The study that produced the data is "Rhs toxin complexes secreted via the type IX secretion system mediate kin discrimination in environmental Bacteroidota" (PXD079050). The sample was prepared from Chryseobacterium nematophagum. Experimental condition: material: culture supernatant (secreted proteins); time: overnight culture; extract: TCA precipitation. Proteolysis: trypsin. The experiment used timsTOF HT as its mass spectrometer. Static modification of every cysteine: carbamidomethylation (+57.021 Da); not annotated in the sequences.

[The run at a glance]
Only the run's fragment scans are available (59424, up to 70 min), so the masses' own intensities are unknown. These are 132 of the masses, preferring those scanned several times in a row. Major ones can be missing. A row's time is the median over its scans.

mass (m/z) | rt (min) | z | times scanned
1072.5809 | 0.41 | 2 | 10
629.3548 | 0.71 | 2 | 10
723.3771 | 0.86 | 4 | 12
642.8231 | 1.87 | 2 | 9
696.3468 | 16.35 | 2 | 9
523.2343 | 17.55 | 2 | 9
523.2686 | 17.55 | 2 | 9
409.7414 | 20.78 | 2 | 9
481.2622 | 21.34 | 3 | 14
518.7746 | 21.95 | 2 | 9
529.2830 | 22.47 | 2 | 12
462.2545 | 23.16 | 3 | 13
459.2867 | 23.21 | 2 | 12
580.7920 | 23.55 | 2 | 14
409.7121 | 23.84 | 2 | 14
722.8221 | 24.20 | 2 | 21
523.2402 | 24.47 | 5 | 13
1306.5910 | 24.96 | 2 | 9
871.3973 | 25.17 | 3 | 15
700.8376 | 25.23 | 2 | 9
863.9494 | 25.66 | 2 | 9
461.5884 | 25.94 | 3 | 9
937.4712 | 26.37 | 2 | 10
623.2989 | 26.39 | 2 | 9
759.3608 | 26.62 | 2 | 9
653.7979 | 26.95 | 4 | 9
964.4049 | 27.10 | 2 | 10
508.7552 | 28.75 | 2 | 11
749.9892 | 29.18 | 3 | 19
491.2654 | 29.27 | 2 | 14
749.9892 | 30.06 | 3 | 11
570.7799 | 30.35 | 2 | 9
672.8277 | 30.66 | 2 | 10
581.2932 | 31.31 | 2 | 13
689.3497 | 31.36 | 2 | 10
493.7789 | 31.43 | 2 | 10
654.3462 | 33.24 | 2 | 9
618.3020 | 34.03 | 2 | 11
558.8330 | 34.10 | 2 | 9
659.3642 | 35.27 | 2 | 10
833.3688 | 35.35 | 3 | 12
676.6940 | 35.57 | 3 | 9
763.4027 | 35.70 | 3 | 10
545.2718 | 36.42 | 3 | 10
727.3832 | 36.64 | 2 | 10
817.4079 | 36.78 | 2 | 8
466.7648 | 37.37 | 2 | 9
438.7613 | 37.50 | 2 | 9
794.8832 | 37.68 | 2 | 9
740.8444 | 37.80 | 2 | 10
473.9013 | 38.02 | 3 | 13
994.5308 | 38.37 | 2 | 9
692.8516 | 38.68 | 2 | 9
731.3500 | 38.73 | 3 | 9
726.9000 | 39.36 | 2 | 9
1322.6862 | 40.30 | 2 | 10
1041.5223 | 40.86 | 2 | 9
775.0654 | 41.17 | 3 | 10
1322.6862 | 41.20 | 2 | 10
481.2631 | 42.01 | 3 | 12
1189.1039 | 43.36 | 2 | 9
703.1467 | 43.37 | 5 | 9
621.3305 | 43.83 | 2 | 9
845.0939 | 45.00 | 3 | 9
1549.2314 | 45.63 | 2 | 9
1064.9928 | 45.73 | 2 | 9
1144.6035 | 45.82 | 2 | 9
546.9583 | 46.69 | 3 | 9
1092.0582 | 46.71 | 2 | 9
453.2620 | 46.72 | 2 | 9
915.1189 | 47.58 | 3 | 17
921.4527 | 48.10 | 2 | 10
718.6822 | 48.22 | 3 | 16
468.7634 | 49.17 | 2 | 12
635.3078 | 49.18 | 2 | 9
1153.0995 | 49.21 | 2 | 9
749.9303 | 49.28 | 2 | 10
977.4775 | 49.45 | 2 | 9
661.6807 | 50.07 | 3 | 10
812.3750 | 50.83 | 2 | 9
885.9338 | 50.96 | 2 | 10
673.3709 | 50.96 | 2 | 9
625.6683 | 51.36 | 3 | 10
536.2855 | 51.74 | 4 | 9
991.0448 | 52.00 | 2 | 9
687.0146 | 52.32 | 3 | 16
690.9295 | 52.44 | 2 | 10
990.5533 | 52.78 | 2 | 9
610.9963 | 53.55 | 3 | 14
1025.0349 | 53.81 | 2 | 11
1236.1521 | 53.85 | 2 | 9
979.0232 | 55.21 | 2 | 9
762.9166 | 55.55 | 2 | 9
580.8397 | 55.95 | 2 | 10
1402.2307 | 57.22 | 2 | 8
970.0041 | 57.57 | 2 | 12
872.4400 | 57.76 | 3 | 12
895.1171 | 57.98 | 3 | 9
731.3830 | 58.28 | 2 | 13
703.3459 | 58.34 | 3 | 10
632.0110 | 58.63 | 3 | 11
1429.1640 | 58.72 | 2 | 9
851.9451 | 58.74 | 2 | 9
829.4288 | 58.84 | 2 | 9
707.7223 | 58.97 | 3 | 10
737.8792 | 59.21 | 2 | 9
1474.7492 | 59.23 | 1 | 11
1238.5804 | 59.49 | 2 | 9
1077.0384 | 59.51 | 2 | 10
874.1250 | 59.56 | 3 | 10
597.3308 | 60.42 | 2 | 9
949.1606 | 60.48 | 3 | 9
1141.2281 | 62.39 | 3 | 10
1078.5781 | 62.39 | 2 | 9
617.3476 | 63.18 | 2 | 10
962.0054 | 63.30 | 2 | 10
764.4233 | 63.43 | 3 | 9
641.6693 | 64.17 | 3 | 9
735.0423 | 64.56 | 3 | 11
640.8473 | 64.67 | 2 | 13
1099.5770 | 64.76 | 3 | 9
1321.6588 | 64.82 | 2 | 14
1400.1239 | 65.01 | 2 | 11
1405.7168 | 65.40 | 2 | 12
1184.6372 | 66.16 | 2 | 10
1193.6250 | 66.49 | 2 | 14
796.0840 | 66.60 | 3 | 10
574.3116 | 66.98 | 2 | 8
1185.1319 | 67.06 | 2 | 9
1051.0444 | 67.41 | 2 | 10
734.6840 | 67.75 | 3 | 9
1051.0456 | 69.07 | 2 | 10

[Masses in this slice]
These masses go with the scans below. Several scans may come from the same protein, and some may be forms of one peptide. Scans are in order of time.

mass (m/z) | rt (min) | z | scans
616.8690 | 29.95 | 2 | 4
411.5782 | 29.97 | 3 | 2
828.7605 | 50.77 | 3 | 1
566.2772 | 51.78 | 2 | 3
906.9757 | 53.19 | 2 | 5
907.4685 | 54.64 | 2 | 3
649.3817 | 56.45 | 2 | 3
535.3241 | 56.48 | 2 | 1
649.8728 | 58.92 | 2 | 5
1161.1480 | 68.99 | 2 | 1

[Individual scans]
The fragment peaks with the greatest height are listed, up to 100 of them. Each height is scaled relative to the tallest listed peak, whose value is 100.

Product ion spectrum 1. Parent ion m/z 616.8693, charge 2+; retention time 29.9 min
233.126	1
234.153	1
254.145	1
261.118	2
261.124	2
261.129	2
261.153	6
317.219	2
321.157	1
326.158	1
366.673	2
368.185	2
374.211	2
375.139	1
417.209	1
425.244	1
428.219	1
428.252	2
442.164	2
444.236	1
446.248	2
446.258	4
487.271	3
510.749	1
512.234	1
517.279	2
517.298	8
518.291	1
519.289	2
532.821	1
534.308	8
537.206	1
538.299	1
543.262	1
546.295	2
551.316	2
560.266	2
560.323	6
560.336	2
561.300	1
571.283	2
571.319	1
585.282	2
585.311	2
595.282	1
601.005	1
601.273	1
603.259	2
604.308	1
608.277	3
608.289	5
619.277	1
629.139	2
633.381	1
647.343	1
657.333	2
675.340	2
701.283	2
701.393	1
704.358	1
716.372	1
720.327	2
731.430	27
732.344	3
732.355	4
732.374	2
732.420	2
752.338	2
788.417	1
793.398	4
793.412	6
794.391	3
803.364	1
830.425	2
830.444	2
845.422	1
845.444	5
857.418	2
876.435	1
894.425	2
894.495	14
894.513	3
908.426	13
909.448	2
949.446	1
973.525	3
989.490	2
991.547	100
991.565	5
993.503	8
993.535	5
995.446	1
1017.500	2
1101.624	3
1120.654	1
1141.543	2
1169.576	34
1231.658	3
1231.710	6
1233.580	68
Possible identities:
#1 IKPYLTAEGIK, probability 99%
Source protein: DUF3109 family protein (D1631_06495, A0A3M7TDM1)
Matched peaks: y3 at 317.219, y4-H2O at 428.252, y4 at 446.258, b9++ at 487.271, y5 at 517.298, internal PYLTA at 546.295, y10-H2O++ at 551.316, y10++ at 560.323, y7 at 731.430, y8 at 894.495, y9 at 991.547, y10-H2O at 1101.624

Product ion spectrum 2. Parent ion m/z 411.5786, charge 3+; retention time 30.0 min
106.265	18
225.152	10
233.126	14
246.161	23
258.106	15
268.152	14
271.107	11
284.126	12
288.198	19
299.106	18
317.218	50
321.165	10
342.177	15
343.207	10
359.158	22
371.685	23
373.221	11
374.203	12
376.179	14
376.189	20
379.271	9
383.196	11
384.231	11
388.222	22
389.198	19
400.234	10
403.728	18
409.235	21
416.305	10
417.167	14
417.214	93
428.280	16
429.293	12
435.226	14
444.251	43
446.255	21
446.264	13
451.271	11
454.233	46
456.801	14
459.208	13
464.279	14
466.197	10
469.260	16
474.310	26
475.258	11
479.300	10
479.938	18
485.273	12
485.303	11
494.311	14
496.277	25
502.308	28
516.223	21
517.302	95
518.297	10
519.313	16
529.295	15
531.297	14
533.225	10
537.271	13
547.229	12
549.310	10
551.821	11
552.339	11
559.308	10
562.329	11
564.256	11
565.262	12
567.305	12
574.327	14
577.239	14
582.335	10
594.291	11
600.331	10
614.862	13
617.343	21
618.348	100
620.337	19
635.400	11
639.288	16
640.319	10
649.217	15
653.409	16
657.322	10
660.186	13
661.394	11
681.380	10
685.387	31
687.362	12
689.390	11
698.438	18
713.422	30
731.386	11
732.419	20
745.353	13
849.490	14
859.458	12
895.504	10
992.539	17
The same neutral mass as scan 1, at another charge and at about the same time. The peaks in common include that scan's y3, y4 and y5.
Possible identities:
#1 IKPYLTAEGIK, probability 99%
Source protein: DUF3109 family protein (D1631_06495, A0A3M7TDM1)
Matched peaks: y3 at 317.218, internal TAEG at 359.158, y4 at 446.264, a4 at 474.310, internal PYLT at 475.258, b4-NH3 at 485.273, y9++ at 496.277, b4 at 502.308, y5 at 517.302, y10-NH3++ at 551.821, y6-H2O at 600.331, y6 at 618.348, b6-H2O at 698.438, y7-H2O at 713.422

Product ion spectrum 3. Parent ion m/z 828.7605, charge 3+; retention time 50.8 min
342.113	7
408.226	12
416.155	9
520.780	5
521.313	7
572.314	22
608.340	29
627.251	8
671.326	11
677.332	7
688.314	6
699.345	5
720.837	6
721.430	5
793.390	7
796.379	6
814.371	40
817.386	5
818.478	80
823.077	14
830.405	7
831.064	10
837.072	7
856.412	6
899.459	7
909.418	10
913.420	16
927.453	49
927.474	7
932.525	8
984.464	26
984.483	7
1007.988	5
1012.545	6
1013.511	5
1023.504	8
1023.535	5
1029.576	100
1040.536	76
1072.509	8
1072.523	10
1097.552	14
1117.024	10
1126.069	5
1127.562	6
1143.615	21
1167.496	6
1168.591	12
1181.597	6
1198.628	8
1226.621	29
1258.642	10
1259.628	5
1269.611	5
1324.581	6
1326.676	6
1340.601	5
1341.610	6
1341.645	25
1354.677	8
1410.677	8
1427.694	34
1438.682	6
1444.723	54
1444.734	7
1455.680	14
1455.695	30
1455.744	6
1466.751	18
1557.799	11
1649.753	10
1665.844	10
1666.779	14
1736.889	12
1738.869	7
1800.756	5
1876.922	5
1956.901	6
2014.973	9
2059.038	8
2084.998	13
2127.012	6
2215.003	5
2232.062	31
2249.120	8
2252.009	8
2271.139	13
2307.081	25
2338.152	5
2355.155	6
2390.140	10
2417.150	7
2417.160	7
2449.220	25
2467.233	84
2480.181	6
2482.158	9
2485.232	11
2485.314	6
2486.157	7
Possible identities:
#1 NVKNDQDLIWDNPNPISLNFK, probability 99%
Source protein: Uncharacterized protein (D1632_11750, A0A3M7L6T1)
Matched peaks: y3 at 408.226, internal WDN at 416.155, b9++ at 520.780, y4 at 521.313, y10++ at 572.314, y5 at 608.340, b11++ at 671.326, b6 at 699.345, y6 at 721.430, b7 at 814.371, y7 at 818.478, p-NH3+++ at 823.077, a8 at 899.459, b8 at 927.453, y8 at 932.525, y9-NH3 at 1012.545, b9-NH3 at 1023.504, y9 at 1029.576, b9 at 1040.536, y19-NH3++ at 1127.562, y10 at 1143.615, a10 at 1198.628, b10 at 1226.621, y11 at 1258.642, b11 at 1341.645, y12-NH3 at 1427.694, b12-NH3 at 1438.682, y12 at 1444.723, b12 at 1455.680, y13 at 1557.799, b14-NH3 at 1649.753, b14 at 1666.779, b16 at 1876.922, b18-H2O at 2059.038, y19 at 2271.139, b20 at 2338.152

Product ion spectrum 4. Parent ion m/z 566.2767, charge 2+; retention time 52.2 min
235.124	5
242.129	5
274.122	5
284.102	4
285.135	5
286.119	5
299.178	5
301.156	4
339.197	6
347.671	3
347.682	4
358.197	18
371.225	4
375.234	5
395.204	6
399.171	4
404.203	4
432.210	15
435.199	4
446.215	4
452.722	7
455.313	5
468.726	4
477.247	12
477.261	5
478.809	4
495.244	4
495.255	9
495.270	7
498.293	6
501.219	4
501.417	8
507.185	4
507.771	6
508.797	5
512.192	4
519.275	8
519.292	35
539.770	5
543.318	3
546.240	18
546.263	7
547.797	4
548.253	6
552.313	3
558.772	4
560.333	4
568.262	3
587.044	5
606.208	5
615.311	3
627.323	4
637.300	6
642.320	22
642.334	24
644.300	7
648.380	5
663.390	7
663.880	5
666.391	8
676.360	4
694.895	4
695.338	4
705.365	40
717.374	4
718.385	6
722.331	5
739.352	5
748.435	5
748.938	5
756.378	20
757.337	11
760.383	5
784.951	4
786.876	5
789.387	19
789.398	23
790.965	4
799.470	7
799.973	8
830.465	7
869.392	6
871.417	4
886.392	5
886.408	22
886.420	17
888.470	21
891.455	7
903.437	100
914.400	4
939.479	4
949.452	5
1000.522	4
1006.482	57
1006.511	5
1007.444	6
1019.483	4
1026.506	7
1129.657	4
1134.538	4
Possible identities:
#1 DLNFFHPIE, probability 99%
Source protein: Uncharacterized protein (D1632_11750, A0A3M7L6T1)
Matched peaks: y3 at 358.197, y6++ at 395.204, y4-H2O at 477.247, y4 at 495.255, internal FHPI at 495.270, b5 at 637.300, y5 at 642.320, b6-NH3 at 757.337, y6 at 789.398, b7 at 871.417, y7-NH3 at 886.408, y7 at 903.437

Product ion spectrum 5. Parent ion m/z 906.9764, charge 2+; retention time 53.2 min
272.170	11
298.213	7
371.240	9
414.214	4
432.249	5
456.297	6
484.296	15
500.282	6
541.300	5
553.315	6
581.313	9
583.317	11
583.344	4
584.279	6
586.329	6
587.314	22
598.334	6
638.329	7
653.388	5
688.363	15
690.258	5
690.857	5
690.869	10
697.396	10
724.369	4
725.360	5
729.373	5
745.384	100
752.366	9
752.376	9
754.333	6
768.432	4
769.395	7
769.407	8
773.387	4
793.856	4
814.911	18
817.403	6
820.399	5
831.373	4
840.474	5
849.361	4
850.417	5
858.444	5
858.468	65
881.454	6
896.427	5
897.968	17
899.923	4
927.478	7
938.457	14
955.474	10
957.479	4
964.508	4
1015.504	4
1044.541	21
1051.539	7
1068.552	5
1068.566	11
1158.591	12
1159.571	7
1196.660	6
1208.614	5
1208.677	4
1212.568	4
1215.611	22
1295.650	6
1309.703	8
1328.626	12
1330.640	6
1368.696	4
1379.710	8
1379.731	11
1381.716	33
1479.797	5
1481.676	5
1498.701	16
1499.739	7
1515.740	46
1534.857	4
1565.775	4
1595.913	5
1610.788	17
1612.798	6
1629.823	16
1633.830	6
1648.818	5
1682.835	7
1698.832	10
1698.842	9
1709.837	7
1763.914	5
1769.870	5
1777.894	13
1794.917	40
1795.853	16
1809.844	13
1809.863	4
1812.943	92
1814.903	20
Possible identities:
#1 LALWNGNWIGTSEVPR, probability 99%
Source protein: Uncharacterized protein (D1632_11750, A0A3M7L6T1)
Matched peaks: y2 at 272.170, b3 at 298.213, y3 at 371.240, internal LWN at 414.214, a4 at 456.297, b4 at 484.296, y4 at 500.282, b5-NH3 at 581.313, y5 at 587.314, b5 at 598.334, b6-NH3 at 638.329, y6 at 688.363, y7 at 745.384, b7-NH3 at 752.376, b7 at 769.395, y14++ at 814.911, y8 at 858.468, p-H2O++ at 897.968, a8 at 927.478, b8-NH3 at 938.457, b8 at 955.474, y9 at 1044.541, b9-NH3 at 1051.539, b9 at 1068.566, y10 at 1158.591, b11-H2O at 1208.614, y11 at 1215.611, b12-H2O at 1295.650, y13-NH3 at 1498.701, y13 at 1515.740, y15-NH3 at 1682.835, p at 1812.943

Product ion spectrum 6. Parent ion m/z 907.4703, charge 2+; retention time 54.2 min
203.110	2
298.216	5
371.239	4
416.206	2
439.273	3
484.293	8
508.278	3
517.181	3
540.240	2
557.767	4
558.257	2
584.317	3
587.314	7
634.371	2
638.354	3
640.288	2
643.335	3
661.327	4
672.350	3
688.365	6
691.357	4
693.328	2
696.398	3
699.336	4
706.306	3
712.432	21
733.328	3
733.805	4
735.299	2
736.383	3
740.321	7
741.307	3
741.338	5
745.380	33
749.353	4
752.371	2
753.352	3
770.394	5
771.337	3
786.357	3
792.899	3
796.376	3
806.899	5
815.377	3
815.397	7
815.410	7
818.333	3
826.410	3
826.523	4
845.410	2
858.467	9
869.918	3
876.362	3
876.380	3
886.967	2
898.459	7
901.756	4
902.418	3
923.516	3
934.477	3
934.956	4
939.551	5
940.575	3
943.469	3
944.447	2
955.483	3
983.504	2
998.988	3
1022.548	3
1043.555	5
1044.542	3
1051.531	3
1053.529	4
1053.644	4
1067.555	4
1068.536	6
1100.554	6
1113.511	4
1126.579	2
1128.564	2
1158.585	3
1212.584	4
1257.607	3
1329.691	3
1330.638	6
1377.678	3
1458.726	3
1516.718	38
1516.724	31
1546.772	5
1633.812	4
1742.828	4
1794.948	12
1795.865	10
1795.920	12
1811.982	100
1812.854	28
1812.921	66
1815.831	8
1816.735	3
Compared with scan 5, the neutral mass is about 0.99 Da heavier. Recurring here: that scan's b4, y3, y5, y6, y7, y8, y9 and y10. Shifted by that mass, divided by the ion's charge: that scan's b7 to 770.394, y13 to 1516.718, y14++ to 815.410.
Possible identities:
#1 LALWN(+0.98)GNWIGTSEVPR, probability 98%
Source protein: Uncharacterized protein (D1632_11750, A0A3M7L6T1)
Matched peaks: b3 at 298.216, y3 at 371.239, b4 at 484.293, y5 at 587.314, y6 at 688.365, y7 at 745.380, b7-H2O at 752.371, b7-NH3 at 753.352, b7 at 770.394, y14-NH3++ at 806.899, y14++ at 815.410, y8 at 858.467, p-H2O++ at 898.459, y9 at 1044.542, b9-H2O at 1051.531, b10 at 1126.579, y10 at 1158.585, y12 at 1330.638, y13 at 1516.718

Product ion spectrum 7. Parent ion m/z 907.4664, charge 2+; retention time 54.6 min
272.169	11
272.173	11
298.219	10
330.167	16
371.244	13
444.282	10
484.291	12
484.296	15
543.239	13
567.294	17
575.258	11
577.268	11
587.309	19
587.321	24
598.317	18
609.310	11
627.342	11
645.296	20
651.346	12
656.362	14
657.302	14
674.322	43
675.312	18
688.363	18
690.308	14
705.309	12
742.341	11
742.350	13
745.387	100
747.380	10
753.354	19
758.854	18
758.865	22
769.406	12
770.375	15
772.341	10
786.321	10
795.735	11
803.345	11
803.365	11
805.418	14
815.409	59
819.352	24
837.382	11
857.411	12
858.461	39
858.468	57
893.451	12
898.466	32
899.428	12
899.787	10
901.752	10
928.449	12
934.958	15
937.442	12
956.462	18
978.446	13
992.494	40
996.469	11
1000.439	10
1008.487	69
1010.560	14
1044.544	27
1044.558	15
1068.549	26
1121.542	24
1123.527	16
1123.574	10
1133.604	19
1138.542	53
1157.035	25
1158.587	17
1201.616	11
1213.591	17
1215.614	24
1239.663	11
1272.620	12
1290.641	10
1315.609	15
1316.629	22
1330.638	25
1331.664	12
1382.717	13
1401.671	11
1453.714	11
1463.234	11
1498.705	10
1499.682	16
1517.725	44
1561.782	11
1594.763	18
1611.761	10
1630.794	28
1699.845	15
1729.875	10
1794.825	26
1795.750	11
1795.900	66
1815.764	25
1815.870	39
The same precursor as scan 6 and at about the same time. Shared peaks include scan 6's y5, y6, y7, y8, y9, y10, y12 and y14++.
Possible identities:
#1 LALWN(+0.98)GNWIGTSEVPR, probability 99%
Source protein: Uncharacterized protein (D1632_11750, A0A3M7L6T1)
Matched peaks: y2 at 272.173, y3 at 371.244, b4 at 484.291, y5 at 587.309, y12-NH3++ at 657.302, y6 at 688.363, y7 at 745.387, b7-NH3 at 753.354, y13++ at 758.865, b7 at 770.375, y14++ at 815.409, y8 at 858.468, p-H2O++ at 898.466, b8 at 956.462, y9 at 1044.544, y10 at 1158.587, y11 at 1215.614, y12 at 1330.638, y13-H2O at 1498.705, y13-NH3 at 1499.682, y14-H2O at 1611.761

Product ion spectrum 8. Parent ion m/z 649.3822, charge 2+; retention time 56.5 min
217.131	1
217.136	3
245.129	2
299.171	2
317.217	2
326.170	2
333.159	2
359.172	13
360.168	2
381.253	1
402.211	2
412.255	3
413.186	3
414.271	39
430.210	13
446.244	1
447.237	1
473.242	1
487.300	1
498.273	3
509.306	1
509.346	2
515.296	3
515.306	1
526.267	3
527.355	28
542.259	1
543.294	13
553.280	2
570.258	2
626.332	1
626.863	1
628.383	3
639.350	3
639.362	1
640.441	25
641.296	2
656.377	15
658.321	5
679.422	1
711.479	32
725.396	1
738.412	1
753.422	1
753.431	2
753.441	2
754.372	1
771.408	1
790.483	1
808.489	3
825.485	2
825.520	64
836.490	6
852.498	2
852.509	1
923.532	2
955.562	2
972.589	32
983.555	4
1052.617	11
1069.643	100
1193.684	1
Possible identities:
#1 DLPFNAILPVAK, probability 99%
Source protein: Uncharacterized protein (D1632_11750, A0A3M7L6T1)
Matched peaks: internal PF at 245.129, internal NAI at 299.171, y3 at 317.217, b3 at 326.170, internal PFN at 359.172, internal LPVA at 381.253, internal NAIL at 412.255, y4 at 414.271, internal PFNA at 430.210, internal FNAI at 446.244, b4 at 473.242, y5 at 527.355, internal PFNAI at 543.294, b5-NH3 at 570.258, y6 at 640.441, b6-NH3 at 641.296, internal PFNAIL at 656.377, b6 at 658.321, y7 at 711.479, b7-NH3 at 754.372, b7 at 771.408, y8-NH3 at 808.489, y8 at 825.520, y9-NH3 at 955.562, y9 at 972.589, y10-NH3 at 1052.617, y10 at 1069.643

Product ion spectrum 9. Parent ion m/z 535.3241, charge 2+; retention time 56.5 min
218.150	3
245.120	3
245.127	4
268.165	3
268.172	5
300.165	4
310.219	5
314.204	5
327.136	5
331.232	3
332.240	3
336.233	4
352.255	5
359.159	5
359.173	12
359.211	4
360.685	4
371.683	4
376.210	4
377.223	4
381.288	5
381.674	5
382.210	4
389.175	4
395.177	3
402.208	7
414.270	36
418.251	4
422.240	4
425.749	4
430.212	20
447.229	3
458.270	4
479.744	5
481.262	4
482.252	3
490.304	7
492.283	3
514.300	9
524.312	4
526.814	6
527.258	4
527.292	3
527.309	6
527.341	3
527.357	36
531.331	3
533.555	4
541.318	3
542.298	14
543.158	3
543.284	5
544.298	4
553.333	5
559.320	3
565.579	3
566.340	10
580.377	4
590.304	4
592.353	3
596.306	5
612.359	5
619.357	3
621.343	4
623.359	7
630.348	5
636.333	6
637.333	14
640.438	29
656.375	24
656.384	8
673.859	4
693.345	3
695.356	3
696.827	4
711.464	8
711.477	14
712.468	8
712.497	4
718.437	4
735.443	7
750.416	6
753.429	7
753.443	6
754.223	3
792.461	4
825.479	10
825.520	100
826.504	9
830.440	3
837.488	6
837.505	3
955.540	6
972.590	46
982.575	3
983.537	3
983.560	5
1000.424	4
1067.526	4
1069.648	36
Relative to scan 8, this peptide measures about 228.12 Da lighter. Recurring here: scan 8's y4, y5, y6, y7, y8 and y9. Shifted by that mass: scan 8's b4 to 245.127 (b2 here), b6 to 430.212 (b4 here), b7 to 543.284 (b5 here).
Possible identities:
#1 PFNAILPVAK, probability 99%
Source protein: Uncharacterized protein (D1632_11750, A0A3M7L6T1)
Matched peaks: y2 at 218.150, b2 at 245.127, internal PVA at 268.165, b3 at 359.173, y4 at 414.270, b4 at 430.212, p-NH3++ at 526.814, y5 at 527.357, b5 at 543.284, y6 at 640.438, b6 at 656.375, y7 at 711.477, b7 at 753.429, y8 at 825.520, y9 at 972.590, p at 1069.648

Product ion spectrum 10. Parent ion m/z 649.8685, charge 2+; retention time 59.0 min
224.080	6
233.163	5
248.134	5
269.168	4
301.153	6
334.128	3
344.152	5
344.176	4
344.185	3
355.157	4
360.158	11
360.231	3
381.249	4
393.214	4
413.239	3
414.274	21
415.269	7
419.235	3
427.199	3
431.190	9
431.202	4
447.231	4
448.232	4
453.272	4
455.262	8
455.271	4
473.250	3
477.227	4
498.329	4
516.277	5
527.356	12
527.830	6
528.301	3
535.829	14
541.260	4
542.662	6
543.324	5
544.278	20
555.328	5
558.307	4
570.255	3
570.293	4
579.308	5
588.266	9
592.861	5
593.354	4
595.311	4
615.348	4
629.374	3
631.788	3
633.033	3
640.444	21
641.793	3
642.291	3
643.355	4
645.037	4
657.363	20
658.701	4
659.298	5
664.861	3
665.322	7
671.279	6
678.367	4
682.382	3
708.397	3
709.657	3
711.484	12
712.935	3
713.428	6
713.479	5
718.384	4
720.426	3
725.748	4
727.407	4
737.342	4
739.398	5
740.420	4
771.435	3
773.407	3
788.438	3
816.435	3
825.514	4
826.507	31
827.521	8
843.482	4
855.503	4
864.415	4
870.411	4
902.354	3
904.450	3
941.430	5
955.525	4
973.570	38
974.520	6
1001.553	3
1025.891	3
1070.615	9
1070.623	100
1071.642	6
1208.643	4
Against scan 8, this peptide measures about 0.97 Da heavier. The peaks in common include scan 8's y4, y5, y6 and y7. Moved by the same mass: scan 8's b6 to 659.298, y8 to 826.507, y9 to 973.570, y10 to 1070.623.
Possible identities:
#1 DLPFN(+0.98)AILPVAK, probability 99%
Source protein: Uncharacterized protein (D1632_11750, A0A3M7L6T1)
Matched peaks: internal PFN(+0.98) at 360.158, internal LPVA at 381.249, internal N(+0.98)AIL at 413.239, y4 at 414.274, internal PFN(+0.98)A at 431.190, y5 at 527.356, internal PFN(+0.98)AI at 544.278, b5-H2O at 570.255, b5 at 588.266, y6 at 640.444, internal PFN(+0.98)AIL at 657.363, b6 at 659.298, y7 at 711.484, y8 at 826.507, y9 at 973.570, y10 at 1070.623

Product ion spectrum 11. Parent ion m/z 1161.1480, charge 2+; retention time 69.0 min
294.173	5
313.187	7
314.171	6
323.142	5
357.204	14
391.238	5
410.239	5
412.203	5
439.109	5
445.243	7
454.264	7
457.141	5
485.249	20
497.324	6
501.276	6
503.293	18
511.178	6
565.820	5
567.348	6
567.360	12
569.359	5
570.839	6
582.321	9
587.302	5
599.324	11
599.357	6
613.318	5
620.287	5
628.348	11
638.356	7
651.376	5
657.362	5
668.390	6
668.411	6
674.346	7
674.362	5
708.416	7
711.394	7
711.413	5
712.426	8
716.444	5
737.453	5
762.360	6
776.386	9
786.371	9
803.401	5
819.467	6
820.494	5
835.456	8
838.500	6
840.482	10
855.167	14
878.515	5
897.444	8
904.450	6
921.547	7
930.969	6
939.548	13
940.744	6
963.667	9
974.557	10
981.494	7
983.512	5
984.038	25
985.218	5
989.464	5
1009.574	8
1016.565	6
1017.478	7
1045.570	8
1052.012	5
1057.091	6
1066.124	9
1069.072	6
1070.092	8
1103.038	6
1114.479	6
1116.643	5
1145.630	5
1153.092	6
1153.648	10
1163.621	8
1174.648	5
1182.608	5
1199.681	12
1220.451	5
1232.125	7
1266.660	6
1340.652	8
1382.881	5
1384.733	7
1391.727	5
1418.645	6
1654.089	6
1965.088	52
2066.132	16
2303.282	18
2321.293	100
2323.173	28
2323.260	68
Possible identities:
#1 ALATPITGLTSLEDVQILYFR, probability 99%
Source protein: Uncharacterized protein (D1632_11750, A0A3M7L6T1)
Matched peaks: b5 at 454.264, y3 at 485.249, b6 at 567.348, b7 at 668.390, y5 at 711.413, b9-H2O at 820.494, b9 at 838.500, b10-H2O at 921.547, b10 at 939.548, y19++ at 1069.072, y9 at 1182.608, y18 at 2066.132

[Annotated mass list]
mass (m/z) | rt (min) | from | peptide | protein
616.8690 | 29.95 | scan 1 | IKPYLTAEGIK | DUF3109 family protein (A0A3M7TDM1)
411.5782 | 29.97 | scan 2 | IKPYLTAEGIK | DUF3109 family protein (A0A3M7TDM1)
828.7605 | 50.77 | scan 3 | NVKNDQDLIWDNPNPISLNFK | Uncharacterized protein (A0A3M7L6T1)
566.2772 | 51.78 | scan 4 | DLNFFHPIE | Uncharacterized protein (A0A3M7L6T1)
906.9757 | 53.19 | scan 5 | LALWNGNWIGTSEVPR | Uncharacterized protein (A0A3M7L6T1)
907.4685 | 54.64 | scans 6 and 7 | LALWN(+0.98)GNWIGTSEVPR | Uncharacterized protein (A0A3M7L6T1)
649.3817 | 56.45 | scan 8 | DLPFNAILPVAK | Uncharacterized protein (A0A3M7L6T1)
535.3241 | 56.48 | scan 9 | PFNAILPVAK | Uncharacterized protein (A0A3M7L6T1)
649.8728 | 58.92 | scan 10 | DLPFN(+0.98)AILPVAK | Uncharacterized protein (A0A3M7L6T1)
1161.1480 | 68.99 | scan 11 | ALATPITGLTSLEDVQILYFR | Uncharacterized protein (A0A3M7L6T1)

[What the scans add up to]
- Scans 3, 4, 5, 6, 7, 8, 9, 10 and 11: 6 peptides of Uncharacterized protein (D1632_11750, A0A3M7L6T1). These scans cover residues 15-35, 41-73, 223-238 and 242-250 of its 250 residues.